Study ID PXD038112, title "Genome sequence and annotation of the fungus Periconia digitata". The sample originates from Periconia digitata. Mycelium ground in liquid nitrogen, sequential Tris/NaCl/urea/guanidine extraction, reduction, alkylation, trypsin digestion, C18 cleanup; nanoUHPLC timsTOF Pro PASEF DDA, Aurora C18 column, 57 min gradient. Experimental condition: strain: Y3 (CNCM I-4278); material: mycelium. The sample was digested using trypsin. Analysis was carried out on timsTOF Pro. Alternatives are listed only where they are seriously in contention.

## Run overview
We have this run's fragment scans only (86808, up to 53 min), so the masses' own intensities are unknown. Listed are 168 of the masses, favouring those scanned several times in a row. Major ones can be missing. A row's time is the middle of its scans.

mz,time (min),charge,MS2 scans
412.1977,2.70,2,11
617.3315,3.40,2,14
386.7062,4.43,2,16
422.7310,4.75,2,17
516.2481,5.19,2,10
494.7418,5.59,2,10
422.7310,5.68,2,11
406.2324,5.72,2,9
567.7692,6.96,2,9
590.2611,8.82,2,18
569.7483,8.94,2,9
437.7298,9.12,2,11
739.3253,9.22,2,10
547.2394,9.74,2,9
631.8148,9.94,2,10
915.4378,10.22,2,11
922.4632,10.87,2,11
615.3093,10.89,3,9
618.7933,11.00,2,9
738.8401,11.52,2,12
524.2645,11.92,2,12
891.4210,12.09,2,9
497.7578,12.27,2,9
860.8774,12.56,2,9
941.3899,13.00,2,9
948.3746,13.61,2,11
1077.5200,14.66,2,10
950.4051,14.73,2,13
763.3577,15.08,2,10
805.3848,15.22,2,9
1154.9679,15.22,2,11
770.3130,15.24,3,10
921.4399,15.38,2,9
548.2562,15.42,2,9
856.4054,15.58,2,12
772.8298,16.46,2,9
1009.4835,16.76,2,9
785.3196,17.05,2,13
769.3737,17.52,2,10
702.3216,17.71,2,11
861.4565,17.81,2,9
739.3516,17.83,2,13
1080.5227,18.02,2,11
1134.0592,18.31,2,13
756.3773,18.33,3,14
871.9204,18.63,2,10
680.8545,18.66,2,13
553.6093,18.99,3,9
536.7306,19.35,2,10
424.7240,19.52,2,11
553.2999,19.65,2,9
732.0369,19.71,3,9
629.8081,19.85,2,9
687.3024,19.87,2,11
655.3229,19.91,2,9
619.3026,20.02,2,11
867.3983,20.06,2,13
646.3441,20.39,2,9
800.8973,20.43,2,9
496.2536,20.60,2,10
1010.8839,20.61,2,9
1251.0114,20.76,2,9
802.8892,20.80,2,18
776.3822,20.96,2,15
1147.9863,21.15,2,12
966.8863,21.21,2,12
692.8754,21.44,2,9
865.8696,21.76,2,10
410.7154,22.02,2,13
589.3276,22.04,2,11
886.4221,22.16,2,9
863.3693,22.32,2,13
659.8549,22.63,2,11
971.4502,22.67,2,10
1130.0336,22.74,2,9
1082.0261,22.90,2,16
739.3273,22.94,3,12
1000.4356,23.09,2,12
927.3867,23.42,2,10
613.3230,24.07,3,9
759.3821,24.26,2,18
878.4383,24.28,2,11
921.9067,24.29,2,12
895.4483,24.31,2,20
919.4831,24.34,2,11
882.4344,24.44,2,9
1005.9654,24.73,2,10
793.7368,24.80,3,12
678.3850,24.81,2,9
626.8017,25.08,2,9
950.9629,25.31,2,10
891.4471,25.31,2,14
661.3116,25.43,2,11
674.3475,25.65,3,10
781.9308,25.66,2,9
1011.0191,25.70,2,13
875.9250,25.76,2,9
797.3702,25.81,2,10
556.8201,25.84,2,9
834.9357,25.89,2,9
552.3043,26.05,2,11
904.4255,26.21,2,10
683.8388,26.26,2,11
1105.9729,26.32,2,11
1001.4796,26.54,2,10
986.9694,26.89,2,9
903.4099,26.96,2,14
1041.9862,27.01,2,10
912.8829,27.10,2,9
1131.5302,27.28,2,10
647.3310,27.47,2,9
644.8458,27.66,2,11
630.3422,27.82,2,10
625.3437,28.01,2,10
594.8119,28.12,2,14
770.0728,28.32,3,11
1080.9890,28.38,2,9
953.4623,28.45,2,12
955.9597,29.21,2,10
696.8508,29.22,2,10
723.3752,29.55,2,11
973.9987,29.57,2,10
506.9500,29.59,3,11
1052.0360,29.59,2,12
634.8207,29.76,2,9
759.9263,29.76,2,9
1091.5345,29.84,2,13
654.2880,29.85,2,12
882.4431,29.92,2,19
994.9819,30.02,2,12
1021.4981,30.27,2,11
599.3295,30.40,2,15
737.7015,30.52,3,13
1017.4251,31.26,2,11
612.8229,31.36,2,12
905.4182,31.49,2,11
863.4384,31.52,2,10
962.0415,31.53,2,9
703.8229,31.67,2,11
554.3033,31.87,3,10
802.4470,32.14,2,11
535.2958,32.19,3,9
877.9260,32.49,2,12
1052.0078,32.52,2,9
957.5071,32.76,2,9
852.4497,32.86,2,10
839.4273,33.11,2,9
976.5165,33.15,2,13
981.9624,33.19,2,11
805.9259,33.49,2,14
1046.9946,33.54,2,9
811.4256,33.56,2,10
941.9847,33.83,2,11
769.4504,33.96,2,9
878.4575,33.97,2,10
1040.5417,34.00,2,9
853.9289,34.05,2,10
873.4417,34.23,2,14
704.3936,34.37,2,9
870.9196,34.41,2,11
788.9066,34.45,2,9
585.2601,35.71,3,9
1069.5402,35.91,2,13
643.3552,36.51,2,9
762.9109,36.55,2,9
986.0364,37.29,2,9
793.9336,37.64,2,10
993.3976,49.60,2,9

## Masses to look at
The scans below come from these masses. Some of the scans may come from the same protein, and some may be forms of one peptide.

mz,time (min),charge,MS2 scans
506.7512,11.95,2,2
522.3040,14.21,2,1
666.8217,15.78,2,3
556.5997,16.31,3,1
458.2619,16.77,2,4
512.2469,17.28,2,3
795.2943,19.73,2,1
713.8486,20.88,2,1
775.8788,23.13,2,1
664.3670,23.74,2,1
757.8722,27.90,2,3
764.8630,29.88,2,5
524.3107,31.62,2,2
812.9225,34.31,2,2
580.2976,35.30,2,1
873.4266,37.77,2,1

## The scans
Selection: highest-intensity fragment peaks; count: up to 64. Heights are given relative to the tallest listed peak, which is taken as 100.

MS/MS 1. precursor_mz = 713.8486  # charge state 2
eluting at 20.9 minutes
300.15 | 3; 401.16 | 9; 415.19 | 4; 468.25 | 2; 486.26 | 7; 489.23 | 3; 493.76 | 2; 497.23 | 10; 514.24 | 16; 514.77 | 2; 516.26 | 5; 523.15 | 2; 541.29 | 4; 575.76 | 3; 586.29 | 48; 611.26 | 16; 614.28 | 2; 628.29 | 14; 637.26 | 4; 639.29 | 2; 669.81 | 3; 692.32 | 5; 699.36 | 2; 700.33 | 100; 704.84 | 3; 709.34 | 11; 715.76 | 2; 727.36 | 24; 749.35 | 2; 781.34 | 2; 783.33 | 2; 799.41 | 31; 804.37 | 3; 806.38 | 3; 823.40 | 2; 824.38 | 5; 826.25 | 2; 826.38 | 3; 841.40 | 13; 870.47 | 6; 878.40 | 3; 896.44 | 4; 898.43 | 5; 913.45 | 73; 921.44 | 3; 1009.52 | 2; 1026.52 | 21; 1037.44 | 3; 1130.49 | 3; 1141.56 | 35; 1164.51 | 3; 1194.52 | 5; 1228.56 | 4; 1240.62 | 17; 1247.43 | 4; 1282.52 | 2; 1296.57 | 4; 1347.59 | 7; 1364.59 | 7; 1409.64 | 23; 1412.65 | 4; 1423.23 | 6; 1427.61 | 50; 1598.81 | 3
Peak assignments: y6 700.33; y8 913.45; y5 586.29; y10 1141.56; y7 799.41; b7 727.36; y9 1026.52; y11 1240.62; b5 514.24; b6-NH3 611.26; b6 628.29; b8 841.40; b7-H2O 709.34; b4 401.16; a5 486.26; b8-NH3 824.38; y12-NH3++ 669.81; y4 489.23; b11-NH3 1164.51; precursor-H2O++ 704.84; b9-NH3 921.44; a7 699.36; b8-H2O 823.40
Call: ADVDLNVNPNEAR
Confidence: confident, 99%
Source protein: isopentenyl-diphosphate Delta-isomerase (PDIGIT_LOCUS15338, A0A9W4UTW9)

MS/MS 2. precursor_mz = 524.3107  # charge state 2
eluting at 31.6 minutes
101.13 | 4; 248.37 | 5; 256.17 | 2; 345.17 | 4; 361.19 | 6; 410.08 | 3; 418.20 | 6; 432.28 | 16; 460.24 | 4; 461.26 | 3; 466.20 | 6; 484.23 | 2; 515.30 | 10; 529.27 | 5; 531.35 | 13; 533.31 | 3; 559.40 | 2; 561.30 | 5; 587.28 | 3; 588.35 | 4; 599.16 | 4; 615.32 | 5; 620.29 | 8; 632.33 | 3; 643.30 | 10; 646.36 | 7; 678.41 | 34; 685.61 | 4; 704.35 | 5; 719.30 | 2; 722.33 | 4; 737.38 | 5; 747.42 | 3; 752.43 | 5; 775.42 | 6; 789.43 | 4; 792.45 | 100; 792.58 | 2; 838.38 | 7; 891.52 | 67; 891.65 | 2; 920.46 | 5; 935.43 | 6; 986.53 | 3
Peak assignments: y7 792.45; y8 891.52; y6 678.41; y4 432.28; y5 531.35; precursor-H2O++ 515.30; int(VNF) 361.19; y7-NH3 775.42; b3 256.17
Call: GVVNFVTALK
Confidence: confident, 99%
Source protein: Succinate-semialdehyde dehydrogenase (PDIGIT_LOCUS9045, A0A9W4UJR0)

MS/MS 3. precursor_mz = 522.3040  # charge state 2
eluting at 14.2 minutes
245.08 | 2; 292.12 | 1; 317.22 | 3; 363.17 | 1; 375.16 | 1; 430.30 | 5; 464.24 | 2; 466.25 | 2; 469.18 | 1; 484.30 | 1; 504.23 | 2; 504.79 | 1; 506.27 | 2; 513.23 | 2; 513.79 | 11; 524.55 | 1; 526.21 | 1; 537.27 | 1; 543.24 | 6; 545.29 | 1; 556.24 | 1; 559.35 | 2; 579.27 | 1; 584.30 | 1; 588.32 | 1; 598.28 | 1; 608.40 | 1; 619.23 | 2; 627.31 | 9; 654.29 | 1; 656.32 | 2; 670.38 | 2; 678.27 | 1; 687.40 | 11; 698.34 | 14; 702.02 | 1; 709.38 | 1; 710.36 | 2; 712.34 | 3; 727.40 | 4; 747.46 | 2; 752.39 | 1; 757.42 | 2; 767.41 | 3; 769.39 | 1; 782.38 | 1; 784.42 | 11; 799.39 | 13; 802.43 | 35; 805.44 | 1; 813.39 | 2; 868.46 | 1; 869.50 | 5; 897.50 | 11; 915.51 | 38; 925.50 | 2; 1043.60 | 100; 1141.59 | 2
Peak assignments: y8 915.51; y7 802.43; b7 784.42; y6 687.40; precursor-NH3++ 513.79; b8 897.50; y4 430.30; b6 727.40; y3 317.22; y6-NH3 670.38; y5 559.35
Call: KLDQELGIK
Confidence: confident, 99%
Source protein: isopentenyl-diphosphate Delta-isomerase (PDIGIT_LOCUS15338, A0A9W4UTW9)

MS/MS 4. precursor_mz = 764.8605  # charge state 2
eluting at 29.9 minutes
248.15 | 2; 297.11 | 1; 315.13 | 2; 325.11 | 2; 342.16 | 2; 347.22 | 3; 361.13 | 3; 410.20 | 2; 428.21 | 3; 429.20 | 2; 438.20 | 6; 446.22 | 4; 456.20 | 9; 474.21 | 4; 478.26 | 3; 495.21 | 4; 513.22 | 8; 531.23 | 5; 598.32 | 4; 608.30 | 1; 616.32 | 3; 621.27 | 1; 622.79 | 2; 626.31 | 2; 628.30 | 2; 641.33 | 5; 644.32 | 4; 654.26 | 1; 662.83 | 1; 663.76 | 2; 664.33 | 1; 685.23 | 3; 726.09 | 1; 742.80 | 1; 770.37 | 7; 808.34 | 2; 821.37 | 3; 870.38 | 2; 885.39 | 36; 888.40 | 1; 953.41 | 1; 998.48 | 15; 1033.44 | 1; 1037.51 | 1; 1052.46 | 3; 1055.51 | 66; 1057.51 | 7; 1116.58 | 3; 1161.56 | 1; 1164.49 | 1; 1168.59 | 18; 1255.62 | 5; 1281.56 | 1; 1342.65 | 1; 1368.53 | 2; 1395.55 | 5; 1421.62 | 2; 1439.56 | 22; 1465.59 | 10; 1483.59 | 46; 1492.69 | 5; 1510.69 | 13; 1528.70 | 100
Peak assignments: precursor 1528.70; y9 1055.51; y7 885.39; y10 1168.59; y8 998.48; b5-H2O 456.20; b6-H2O 513.22; y6 770.37; y5 641.33; y11 1255.62; b6 531.23; a5 446.22; b5 474.21; b7 644.32; a7 616.32; b4 361.13; y3 347.22; y4 478.26; y2 248.15; b9-H2O 870.38; b7-H2O 626.31; y11++ 628.30; b10-H2O 1033.44; b12 1281.56; y12 1342.65; b11-H2O 1164.49; b9 888.40; y12-H2O++ 662.83; y9-H2O 1037.51
Call: EGSSLGIDEYMVTK
Confidence: confident, 99%
Source protein: Succinate-semialdehyde dehydrogenase (PDIGIT_LOCUS9045, A0A9W4UJR0)

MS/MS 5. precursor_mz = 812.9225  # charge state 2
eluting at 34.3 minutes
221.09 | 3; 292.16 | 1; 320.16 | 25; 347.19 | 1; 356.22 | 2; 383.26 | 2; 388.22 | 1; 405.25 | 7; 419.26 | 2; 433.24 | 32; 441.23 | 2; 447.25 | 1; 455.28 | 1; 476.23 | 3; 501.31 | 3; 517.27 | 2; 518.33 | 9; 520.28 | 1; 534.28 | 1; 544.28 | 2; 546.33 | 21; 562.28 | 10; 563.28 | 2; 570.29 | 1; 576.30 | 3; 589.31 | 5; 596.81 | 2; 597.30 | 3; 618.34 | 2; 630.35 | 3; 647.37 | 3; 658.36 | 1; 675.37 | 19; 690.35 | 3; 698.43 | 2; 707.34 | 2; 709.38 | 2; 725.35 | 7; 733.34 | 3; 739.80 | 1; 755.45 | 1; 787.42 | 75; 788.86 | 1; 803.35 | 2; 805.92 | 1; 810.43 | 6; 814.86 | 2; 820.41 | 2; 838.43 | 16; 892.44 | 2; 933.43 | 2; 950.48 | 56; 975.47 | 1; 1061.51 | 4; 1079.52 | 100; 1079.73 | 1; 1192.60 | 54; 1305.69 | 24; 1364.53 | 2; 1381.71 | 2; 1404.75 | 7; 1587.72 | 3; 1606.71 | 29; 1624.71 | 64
Peak assignments: y9 1079.52; y7 787.42; y8 950.48; y10 1192.60; b4 433.24; b3 320.16; y11 1305.69; b5 546.33; b6 675.37; b7 838.43; a5 518.33; y12 1404.75; a4 405.25; a7 810.43; y5 589.31; y9-H2O 1061.51; a6 647.37; y4 476.23; y6 690.35; int(LIE) 356.22; int(PTLE) 441.23; y10++ 596.81; y3 347.19; int(VLIE) 455.28; a3 292.16
Call: GYVLIEYPTLEEAK
Confidence: confident, 99%
Source protein: RRM domain-containing protein (PDIGIT_LOCUS7936, A0A9W4XRI2)

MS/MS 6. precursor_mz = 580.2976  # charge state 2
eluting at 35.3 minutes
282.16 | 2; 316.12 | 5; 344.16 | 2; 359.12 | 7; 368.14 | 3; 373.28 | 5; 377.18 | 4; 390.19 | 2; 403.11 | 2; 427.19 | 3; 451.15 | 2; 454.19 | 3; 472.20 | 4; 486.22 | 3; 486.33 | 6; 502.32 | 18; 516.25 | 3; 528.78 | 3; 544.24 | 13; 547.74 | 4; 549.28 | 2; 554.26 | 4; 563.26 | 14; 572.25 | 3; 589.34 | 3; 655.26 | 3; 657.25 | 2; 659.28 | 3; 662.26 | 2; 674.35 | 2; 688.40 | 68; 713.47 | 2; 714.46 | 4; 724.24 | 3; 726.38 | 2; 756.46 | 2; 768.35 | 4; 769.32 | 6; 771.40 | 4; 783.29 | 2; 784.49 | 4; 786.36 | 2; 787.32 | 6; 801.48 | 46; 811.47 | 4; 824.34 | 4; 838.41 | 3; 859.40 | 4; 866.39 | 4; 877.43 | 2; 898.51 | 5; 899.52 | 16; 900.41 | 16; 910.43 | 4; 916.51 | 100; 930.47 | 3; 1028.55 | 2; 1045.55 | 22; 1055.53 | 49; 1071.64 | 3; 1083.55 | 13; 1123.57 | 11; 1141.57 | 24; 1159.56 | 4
Peak assignments: y7 916.51; y5 688.40; y6 801.48; y8 1045.55; y4 502.32; b7 900.41; int(EDLW) 544.24; b3 359.12; b6-H2O 769.32; b6 787.32; y7-H2O 898.51; y3 373.28; b4 472.20; b4-H2O 454.19
Call: NEDLWEIIK
Confidence: confident, 99%
Source protein: Uncharacterized protein (PDIGIT_LOCUS1905, A0A9W4XKY2)

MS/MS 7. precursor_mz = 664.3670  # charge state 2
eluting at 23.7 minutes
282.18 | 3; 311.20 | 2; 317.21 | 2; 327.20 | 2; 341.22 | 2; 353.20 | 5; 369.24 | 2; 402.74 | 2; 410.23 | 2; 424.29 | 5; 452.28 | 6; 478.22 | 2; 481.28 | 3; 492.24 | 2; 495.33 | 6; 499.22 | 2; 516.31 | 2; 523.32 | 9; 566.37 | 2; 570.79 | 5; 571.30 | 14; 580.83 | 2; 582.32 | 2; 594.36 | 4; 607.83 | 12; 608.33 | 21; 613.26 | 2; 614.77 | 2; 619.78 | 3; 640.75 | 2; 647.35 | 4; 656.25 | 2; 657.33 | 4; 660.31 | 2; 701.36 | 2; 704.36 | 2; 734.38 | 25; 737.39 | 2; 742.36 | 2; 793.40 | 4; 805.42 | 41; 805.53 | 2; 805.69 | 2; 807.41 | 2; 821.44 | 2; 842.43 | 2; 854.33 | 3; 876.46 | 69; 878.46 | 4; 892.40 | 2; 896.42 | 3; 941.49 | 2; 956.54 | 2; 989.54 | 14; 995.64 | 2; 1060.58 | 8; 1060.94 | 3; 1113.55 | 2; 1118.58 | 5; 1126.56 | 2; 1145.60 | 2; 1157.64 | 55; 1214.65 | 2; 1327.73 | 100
Peak assignments: precursor 1327.73; y9 876.46; y12 1157.64; y8 805.42; y7 734.38; y10 989.54; y13++ 607.83; b6 523.32; y11 1060.58; a6 495.33; b5 452.28; a5 424.29; b7 594.36; b9-H2O 793.40; int(PALAAG) 481.28; int(PAL) 282.18; y13 1214.65
Call: IGPALAAGC[Carbamidomethyl]TVVAK
Confidence: confident, 99%
Source protein: Succinate-semialdehyde dehydrogenase (PDIGIT_LOCUS9045, A0A9W4UJR0)

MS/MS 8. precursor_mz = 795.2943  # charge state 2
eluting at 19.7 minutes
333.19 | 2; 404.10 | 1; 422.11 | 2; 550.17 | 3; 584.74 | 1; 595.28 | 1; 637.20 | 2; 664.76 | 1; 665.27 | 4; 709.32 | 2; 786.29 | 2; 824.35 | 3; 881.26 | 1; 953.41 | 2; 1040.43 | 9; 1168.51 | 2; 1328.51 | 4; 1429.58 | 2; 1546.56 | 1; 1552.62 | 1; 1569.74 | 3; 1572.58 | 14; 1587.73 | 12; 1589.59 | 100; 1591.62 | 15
Peak assignments: precursor 1589.59; y8 1040.43; y10 1328.51; y6 824.35; b4 550.17; precursor-H2O++ 786.29; y9 1168.51; y11 1429.58; y7 953.41; y2 333.19; y5 709.32; b5 637.20; b3 422.11; y10++ 664.76; y4 595.28; b3-H2O 404.10; b7 881.26; y9++ 584.74
Call: C[Carbamidomethyl]TC[Carbamidomethyl]QSEDNFDWK
Confidence: confident, 99%
Source protein: Uncharacterized protein (PDIGIT_LOCUS1905, A0A9W4XKY2)

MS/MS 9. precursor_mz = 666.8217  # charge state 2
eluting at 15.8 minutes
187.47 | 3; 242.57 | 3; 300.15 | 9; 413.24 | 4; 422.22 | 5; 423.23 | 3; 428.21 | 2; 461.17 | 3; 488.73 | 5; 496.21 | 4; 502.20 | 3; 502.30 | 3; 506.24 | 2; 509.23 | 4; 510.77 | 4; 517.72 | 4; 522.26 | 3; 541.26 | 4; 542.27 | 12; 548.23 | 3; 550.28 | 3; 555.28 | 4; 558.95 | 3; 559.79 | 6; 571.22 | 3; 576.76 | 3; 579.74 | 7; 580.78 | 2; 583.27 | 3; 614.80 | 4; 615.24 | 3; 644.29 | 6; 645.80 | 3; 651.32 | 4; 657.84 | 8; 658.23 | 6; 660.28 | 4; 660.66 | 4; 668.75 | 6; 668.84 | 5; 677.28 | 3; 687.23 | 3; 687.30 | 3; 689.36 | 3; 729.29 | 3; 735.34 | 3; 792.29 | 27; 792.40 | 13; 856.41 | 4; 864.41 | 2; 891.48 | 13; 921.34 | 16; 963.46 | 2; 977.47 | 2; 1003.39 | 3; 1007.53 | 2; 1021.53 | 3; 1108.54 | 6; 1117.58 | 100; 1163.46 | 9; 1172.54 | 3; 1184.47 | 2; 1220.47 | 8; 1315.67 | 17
Peak assignments: y11 1117.58; y8 792.40; y9 891.48; precursor-H2O++ 657.84; y4 422.22; b5 541.26; y10++ 510.77; y11-H2O++ 550.28; int(PEVGEA) 583.27
Call: NTPEVGEAITSSK
Confidence: fairly confident, 90%
Source protein: Succinate-semialdehyde dehydrogenase (PDIGIT_LOCUS9045, A0A9W4UJR0)

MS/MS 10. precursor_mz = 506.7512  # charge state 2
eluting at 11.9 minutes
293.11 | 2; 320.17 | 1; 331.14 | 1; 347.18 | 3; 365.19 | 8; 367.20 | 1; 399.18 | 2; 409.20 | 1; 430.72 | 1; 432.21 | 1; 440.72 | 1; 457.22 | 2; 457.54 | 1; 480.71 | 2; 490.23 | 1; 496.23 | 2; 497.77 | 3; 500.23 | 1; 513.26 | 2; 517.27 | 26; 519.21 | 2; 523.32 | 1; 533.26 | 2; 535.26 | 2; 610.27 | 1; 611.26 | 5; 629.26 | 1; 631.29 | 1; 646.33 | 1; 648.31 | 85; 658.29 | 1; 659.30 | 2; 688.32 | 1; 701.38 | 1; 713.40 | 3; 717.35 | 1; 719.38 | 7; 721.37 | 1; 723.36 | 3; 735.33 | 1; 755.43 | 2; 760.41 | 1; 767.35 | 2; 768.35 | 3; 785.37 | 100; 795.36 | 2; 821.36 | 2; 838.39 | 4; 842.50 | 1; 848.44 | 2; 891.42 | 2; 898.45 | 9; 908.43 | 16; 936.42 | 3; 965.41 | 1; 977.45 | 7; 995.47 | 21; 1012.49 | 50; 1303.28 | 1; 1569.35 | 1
Peak assignments: y6 785.37; y5 648.31; precursor 1012.49; y4 517.27; y7 898.45; b3 365.19; b7 838.39; b6 723.36; b3-H2O 347.18; y6-NH3 768.35; b4 496.23; y6-H2O 767.35; b7-NH3 821.36; y7-H2O++ 440.72; y5-NH3 631.29; y4-NH3 500.23; b5 610.27
Call: NLHMNLDR
Confidence: confident, 99%
Source protein: RRM domain-containing protein (PDIGIT_LOCUS7936, A0A9W4XRI2)

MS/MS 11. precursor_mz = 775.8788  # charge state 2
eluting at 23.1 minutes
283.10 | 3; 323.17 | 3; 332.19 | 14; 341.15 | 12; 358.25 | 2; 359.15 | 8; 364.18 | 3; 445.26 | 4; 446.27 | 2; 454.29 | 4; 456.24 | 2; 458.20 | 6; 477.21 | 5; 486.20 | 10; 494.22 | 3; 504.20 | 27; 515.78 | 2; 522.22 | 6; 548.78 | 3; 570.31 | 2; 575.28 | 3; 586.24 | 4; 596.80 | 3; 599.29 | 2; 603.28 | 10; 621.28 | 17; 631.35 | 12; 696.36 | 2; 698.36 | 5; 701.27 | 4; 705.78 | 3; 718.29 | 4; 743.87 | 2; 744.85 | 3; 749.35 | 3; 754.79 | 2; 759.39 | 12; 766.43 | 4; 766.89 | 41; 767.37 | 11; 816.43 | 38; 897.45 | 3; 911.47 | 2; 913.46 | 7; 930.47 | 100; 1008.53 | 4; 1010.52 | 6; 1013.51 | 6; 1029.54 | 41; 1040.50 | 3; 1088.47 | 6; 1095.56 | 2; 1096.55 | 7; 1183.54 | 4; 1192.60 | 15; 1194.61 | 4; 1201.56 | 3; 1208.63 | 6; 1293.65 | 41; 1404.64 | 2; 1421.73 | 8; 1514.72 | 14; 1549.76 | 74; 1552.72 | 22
Peak assignments: y8 930.47; precursor-H2O++ 766.89; y9 1029.54; y11 1293.65; y7 816.43; b4-H2O 504.20; b5 621.28; y10 1192.60; y3 332.19; b3-H2O 341.15; y5 631.35; precursor-NH3++ 767.37; b5-H2O 603.28; b3 359.15; y12 1421.73; y8-NH3 913.46; b9-H2O 1088.47; b4 522.22; b6-NH3 718.29; b10-H2O 1201.56; y10++ 596.80; a4 494.22; b12 1404.64
Call: EQTYVNGQWINAK
Confidence: confident, 99%
Source protein: Succinate-semialdehyde dehydrogenase (PDIGIT_LOCUS9045, A0A9W4UJR0)

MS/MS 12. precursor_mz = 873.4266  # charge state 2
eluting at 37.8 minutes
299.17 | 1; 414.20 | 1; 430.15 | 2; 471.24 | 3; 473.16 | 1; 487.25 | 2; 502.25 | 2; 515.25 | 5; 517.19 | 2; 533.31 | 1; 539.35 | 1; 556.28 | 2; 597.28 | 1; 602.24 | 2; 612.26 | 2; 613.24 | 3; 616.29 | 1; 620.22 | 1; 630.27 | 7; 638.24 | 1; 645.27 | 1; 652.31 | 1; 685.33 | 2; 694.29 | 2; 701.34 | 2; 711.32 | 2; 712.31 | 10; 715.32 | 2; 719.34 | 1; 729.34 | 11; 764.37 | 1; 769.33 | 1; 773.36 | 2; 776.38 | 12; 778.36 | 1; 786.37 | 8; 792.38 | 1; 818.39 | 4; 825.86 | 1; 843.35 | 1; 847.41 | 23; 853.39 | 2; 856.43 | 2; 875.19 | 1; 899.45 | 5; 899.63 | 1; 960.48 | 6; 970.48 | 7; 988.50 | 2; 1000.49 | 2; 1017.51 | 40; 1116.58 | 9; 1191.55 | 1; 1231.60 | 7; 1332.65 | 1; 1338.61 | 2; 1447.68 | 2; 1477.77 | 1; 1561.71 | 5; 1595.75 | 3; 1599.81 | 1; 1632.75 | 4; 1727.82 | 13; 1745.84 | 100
Peak assignments: precursor 1745.84; y9 1017.51; y7 847.41; y6 776.38; b7 729.34; b7-NH3 712.31; y10 1116.58; b8 786.37; y11 1231.60; b10 970.48; b6 630.27; y8 960.48; b5 515.25; y14 1561.71; b9 899.45; y15 1632.75; b6-NH3 613.24; y5-H2O 701.34; b7-H2O 711.32; y4 556.28; b6-H2O 612.26; y9-NH3 1000.49; y13 1447.68; b8-NH3 769.33; b4 414.20; y12 1332.65; y5 719.34; b3 299.17
Call: LANDTDVGLAGYFFSR
Confidence: confident, 99%
Source protein: Succinate-semialdehyde dehydrogenase (PDIGIT_LOCUS9045, A0A9W4UJR0)

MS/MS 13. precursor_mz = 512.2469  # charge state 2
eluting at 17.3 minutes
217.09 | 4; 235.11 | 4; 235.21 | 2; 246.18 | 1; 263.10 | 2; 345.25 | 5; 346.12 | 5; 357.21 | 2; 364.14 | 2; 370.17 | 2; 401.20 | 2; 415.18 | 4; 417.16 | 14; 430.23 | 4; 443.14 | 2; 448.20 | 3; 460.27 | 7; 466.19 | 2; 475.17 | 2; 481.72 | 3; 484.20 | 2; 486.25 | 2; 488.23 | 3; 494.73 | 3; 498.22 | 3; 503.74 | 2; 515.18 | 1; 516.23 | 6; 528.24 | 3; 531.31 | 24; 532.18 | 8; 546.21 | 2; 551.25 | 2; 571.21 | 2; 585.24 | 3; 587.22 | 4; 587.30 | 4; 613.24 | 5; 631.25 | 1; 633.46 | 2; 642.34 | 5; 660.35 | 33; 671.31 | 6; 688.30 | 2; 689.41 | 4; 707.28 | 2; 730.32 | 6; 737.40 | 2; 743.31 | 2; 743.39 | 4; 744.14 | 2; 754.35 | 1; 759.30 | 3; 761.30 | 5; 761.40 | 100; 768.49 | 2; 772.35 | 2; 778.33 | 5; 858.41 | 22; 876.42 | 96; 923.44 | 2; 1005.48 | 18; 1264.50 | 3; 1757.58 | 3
Peak assignments: y7 761.40; y8 876.42; y6 660.35; y5 531.31; y8-H2O 858.41; int(DTEA) 417.16; y4 460.27; b7 778.33; int(DTE) 346.12; y6-H2O 642.34; y3 345.25; a2 235.11; int(EADV) 415.18; y7-H2O 743.39; b2 263.10; b4-H2O 475.17; precursor-NH3++ 503.74; b3 364.14; b5-H2O 546.21; y2 246.18
Call: FDTEADVVK
Confidence: confident, 99%
Source protein: Succinate-semialdehyde dehydrogenase (PDIGIT_LOCUS9045, A0A9W4UJR0)

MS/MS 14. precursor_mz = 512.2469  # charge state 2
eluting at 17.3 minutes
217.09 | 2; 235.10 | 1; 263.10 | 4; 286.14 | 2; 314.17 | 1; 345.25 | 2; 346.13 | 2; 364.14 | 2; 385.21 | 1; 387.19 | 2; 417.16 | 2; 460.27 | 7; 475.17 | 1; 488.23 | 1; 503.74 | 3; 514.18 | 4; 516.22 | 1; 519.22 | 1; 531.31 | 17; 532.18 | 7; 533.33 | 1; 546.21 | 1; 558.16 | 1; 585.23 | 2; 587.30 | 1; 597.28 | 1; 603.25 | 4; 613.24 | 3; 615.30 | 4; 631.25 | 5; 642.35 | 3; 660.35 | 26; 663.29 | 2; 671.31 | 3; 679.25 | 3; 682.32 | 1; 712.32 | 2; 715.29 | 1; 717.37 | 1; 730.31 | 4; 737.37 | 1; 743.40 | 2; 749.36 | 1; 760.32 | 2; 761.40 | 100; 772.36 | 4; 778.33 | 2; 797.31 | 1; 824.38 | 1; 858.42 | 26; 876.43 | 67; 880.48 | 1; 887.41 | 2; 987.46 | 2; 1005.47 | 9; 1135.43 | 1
The same precursor as scan 13 and at about the same time. Recurring here: that scan's b3, b7, y3, y4, y5, y6, y7 and y8.
Peak assignments: y7 761.40; y8 876.43; y8-H2O 858.42; y6 660.35; y5 531.31; y4 460.27; b2 263.10; precursor-NH3++ 503.74; y6-H2O 642.35; b6 679.25; y7-H2O 743.40; int(ADV) 286.14; b7-H2O 760.32; int(DTEA) 417.16; b7 778.33; y3 345.25; b3 364.14; b3-H2O 346.13; b4-H2O 475.17; a2 235.10; b5-H2O 546.21
Call: FDTEADVVK
Confidence: confident, 99%
Source protein: Succinate-semialdehyde dehydrogenase (PDIGIT_LOCUS9045, A0A9W4UJR0)

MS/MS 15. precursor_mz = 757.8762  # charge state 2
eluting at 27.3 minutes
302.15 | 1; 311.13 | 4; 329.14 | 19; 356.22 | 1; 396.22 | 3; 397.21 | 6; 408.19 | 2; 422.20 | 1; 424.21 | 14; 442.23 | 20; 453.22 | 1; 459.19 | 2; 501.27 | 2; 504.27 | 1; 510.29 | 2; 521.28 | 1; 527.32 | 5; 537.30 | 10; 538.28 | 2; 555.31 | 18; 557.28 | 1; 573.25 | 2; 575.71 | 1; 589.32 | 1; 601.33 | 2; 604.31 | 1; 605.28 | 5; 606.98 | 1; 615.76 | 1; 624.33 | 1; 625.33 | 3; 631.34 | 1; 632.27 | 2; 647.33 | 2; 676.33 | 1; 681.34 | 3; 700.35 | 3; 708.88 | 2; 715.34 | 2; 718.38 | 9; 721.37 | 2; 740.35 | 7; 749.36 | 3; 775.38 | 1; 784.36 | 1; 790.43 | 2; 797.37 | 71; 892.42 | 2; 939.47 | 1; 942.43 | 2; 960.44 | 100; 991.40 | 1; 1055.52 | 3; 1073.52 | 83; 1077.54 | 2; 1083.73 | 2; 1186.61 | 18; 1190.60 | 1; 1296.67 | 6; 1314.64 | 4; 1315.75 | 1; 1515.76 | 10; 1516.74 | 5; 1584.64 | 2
Peak assignments: y8 960.44; y9 1073.52; y7 797.37; b4 442.23; b3 329.14; b5 555.31; y10 1186.61; b4-H2O 424.21; b5-H2O 537.30; b6 718.38; y6 740.35; y11-H2O 1296.67; a5 527.32; b3-H2O 311.13; precursor-NH3++ 749.36; b6-H2O 700.35; y9-H2O 1055.52; y5 625.33; b5-NH3 538.28; y8-H2O 942.43; y3-NH3 408.19
Call: EAQIIYGDSISYR
Confidence: confident, 99%
Source protein: Uncharacterized protein (PDIGIT_LOCUS1905, A0A9W4XKY2)

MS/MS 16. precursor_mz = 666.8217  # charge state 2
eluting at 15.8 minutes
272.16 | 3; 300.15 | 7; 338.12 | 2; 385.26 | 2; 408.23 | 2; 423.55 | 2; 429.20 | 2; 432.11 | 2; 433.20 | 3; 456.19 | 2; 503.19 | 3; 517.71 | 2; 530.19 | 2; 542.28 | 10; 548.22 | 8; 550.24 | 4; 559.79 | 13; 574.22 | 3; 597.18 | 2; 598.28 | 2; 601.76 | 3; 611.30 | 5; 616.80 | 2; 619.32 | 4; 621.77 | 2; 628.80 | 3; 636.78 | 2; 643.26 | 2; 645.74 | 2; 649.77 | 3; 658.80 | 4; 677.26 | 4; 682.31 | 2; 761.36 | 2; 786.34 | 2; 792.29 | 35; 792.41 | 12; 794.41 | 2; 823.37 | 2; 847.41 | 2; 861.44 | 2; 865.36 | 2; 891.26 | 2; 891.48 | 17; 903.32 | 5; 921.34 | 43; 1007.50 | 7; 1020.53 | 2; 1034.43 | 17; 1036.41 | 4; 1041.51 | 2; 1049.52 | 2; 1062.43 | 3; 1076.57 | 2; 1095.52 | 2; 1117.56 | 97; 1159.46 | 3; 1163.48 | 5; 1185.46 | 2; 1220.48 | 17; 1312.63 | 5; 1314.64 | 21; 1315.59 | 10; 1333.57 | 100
Same precursor as scan 9 and at about the same time. Recurring here: that scan's y8, y9 and y11.
Peak assignments: y11 1117.56; y9 891.48; y8 792.41; y10 1020.53; b6 598.28
Call: NTPEVGEAITSSK
Confidence: fairly confident, 90%
Source protein: Succinate-semialdehyde dehydrogenase (PDIGIT_LOCUS9045, A0A9W4UJR0)

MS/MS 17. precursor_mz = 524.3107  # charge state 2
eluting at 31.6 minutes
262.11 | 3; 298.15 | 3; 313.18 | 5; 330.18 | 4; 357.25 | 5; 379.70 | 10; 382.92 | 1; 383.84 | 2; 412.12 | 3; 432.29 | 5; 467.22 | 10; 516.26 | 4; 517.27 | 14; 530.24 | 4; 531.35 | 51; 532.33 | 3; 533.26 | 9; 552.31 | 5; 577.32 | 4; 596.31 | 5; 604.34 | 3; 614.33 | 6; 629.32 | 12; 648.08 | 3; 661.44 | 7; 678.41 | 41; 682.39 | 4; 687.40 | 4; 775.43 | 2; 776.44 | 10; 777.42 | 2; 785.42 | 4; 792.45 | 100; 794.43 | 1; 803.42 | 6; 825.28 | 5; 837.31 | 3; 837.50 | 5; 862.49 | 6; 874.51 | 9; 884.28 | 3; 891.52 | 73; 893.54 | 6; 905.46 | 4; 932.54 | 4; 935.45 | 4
Same precursor as scan 2 and at about the same time. Recurring here: that scan's y5, y6, y7 and y8.
Peak assignments: y7 792.45; y8 891.52; y5 531.35; y6 678.41; b5 517.27; int(VVN) 313.18; int(NF) 262.11; y7-NH3 775.43
Call: GVVNFVTALK
Confidence: confident, 99%
Source protein: Succinate-semialdehyde dehydrogenase (PDIGIT_LOCUS9045, A0A9W4UJR0)

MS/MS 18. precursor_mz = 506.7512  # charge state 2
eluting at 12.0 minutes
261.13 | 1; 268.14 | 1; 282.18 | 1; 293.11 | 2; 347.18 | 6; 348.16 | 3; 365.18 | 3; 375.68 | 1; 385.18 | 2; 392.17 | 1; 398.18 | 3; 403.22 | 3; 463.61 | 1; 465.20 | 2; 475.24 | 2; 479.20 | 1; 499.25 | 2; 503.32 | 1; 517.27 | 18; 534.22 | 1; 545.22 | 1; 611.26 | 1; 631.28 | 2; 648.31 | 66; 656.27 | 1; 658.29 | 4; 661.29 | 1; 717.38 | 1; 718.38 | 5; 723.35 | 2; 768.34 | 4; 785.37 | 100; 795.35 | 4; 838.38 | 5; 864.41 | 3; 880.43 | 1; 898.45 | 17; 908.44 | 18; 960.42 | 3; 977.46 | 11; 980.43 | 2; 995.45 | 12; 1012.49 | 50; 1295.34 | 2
The same precursor as scan 10 and at about the same time. The peaks in common include that scan's b6, b7, y4, y5, y6 and y7.
Peak assignments: y6 785.37; y5 648.31; precursor 1012.49; y4 517.27; y7 898.45; b3-H2O 347.18; b7 838.38; y6-NH3 768.34; b3-NH3 348.16; y3 403.22; y5-NH3 631.28; b6 723.35; y7-H2O 880.43; b4-NH3 479.20
Call: NLHMNLDR
Confidence: confident, 99%
Source protein: RRM domain-containing protein (PDIGIT_LOCUS7936, A0A9W4XRI2)

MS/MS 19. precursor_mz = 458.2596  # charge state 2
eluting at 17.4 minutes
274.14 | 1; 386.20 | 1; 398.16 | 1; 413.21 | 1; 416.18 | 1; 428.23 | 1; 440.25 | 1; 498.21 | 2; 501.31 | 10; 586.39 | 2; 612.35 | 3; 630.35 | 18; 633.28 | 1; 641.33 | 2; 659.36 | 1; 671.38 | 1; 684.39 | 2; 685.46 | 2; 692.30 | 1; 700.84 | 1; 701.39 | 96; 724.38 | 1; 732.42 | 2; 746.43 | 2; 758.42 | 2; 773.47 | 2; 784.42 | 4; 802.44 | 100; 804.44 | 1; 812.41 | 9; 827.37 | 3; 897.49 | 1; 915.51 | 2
Peak assignments: y7 802.44; y6 701.39; y5 630.35; y4 501.31; y7-H2O 784.42; y5-H2O 612.35; b7-NH3 724.38
Call: ITAENVLR
Confidence: fairly confident, 85%
Source protein: isopentenyl-diphosphate Delta-isomerase (PDIGIT_LOCUS15338, A0A9W4UTW9)

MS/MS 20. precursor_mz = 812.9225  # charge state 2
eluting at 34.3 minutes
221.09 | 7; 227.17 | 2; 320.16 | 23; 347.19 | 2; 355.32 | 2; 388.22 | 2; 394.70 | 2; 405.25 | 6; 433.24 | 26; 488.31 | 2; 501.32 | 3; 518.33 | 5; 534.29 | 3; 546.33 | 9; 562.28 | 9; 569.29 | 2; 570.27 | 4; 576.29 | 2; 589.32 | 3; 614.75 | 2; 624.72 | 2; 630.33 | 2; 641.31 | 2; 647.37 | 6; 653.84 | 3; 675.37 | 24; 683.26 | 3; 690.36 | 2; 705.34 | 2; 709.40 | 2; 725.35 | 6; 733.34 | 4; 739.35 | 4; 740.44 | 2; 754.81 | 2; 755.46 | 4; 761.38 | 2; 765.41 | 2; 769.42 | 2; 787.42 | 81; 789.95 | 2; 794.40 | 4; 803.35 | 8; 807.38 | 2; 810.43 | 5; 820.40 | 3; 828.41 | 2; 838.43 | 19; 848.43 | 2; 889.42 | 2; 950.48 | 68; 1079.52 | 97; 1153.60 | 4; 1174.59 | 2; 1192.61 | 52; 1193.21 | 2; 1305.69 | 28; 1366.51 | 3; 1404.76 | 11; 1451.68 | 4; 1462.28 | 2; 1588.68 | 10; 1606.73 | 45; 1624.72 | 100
The same precursor as scan 5 and at about the same time. Recurring here: that scan's y5, y6, y7, y8, y9, y10, y11 and y12.
Peak assignments: y9 1079.52; y7 787.42; y8 950.48; y10 1192.61; y11 1305.69; b4 433.24; b6 675.37; b3 320.16; b7 838.43; y12 1404.76; b5 546.33; b2 221.09; a6 647.37; a4 405.25; a5 518.33; a7 810.43; int(PTLEE) 570.27; y5 589.32; y3 347.19; y7-H2O 769.42; int(PTLEEA) 641.31; y6 690.36; y10-H2O 1174.59; int(LI) 227.17
Call: GYVLIEYPTLEEAK
Confidence: confident, 99%
Source protein: RRM domain-containing protein (PDIGIT_LOCUS7936, A0A9W4XRI2)

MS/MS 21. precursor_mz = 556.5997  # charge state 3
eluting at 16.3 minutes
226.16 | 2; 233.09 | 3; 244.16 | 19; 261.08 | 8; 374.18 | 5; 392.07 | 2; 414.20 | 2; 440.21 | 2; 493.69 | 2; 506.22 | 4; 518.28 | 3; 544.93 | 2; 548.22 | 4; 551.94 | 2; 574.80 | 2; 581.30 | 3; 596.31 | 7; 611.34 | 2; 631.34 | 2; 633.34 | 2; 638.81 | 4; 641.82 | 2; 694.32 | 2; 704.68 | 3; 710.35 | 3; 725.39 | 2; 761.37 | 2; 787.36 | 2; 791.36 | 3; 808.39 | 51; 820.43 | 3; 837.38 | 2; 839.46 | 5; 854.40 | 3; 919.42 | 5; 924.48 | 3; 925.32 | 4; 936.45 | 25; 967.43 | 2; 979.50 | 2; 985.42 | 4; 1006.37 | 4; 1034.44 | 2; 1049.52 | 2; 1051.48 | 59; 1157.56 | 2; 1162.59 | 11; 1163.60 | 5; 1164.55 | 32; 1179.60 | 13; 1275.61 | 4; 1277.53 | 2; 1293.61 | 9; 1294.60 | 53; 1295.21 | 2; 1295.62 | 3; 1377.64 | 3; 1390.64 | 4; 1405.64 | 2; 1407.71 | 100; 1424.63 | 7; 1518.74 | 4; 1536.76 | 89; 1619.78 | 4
Peak assignments: y12 1407.71; y13 1536.76; y2 244.16; y10 1179.60; y10-NH3 1162.59; b2 261.08; b12 1424.63; y7 839.46; y13-H2O 1518.74; y11-H2O++ 638.81; b8 985.42; a2 233.09; y10-H2O++ 581.30; int(PQVD) 440.21
Call: MEIDQPDRPQVDPK
Confidence: confident, 99%
Source protein: RRM domain-containing protein (PDIGIT_LOCUS7936, A0A9W4XRI2)

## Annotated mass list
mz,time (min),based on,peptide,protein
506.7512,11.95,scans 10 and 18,NLHMNLDR,RRM domain-containing protein (A0A9W4XRI2)
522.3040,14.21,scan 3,KLDQELGIK,isopentenyl-diphosphate Delta-isomerase (A0A9W4UTW9)
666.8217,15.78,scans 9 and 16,NTPEVGEAITSSK,Succinate-semialdehyde dehydrogenase (A0A9W4UJR0)
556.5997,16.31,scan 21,MEIDQPDRPQVDPK,RRM domain-containing protein (A0A9W4XRI2)
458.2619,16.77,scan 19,ITAENVLR,isopentenyl-diphosphate Delta-isomerase (A0A9W4UTW9)
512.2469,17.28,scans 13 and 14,FDTEADVVK,Succinate-semialdehyde dehydrogenase (A0A9W4UJR0)
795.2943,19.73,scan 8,C[Carbamidomethyl]TC[Carbamidomethyl]QSEDNFDWK,Uncharacterized protein (A0A9W4XKY2)
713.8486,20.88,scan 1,ADVDLNVNPNEAR,isopentenyl-diphosphate Delta-isomerase (A0A9W4UTW9)
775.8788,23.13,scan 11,EQTYVNGQWINAK,Succinate-semialdehyde dehydrogenase (A0A9W4UJR0)
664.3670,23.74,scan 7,IGPALAAGC[Carbamidomethyl]TVVAK,Succinate-semialdehyde dehydrogenase (A0A9W4UJR0)
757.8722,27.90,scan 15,EAQIIYGDSISYR,Uncharacterized protein (A0A9W4XKY2)
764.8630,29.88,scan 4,EGSSLGIDEYMVTK,Succinate-semialdehyde dehydrogenase (A0A9W4UJR0)
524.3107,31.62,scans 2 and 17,GVVNFVTALK,Succinate-semialdehyde dehydrogenase (A0A9W4UJR0)
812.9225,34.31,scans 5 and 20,GYVLIEYPTLEEAK,RRM domain-containing protein (A0A9W4XRI2)
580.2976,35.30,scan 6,NEDLWEIIK,Uncharacterized protein (A0A9W4XKY2)
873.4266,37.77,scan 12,LANDTDVGLAGYFFSR,Succinate-semialdehyde dehydrogenase (A0A9W4UJR0)

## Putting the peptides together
- Scans 1, 3 and 19: 3 peptides of isopentenyl-diphosphate Delta-isomerase (PDIGIT_LOCUS15338, A0A9W4UTW9). These scans cover residues 766-773, 904-912 and 950-962 of its 1018 residues.
- Scans 2, 4, 7, 9, 11, 12, 13, 14, 16 and 17: 7 peptides of Succinate-semialdehyde dehydrogenase (PDIGIT_LOCUS9045, A0A9W4UJR0). These scans cover residues 16-28, 172-185, 209-231, 405-429 and 471-484 of its 498 residues.
- Scans 5, 10, 18, 20 and 21: 3 peptides of RRM domain-containing protein (PDIGIT_LOCUS7936, A0A9W4XRI2). These scans cover residues 6-19, 66-73 and 80-93 of its 155 residues.
- Scans 6, 8 and 15: 3 peptides of Uncharacterized protein (PDIGIT_LOCUS1905, A0A9W4XKY2). These scans cover residues 93-101, 172-184 and 369-380 of its 405 residues.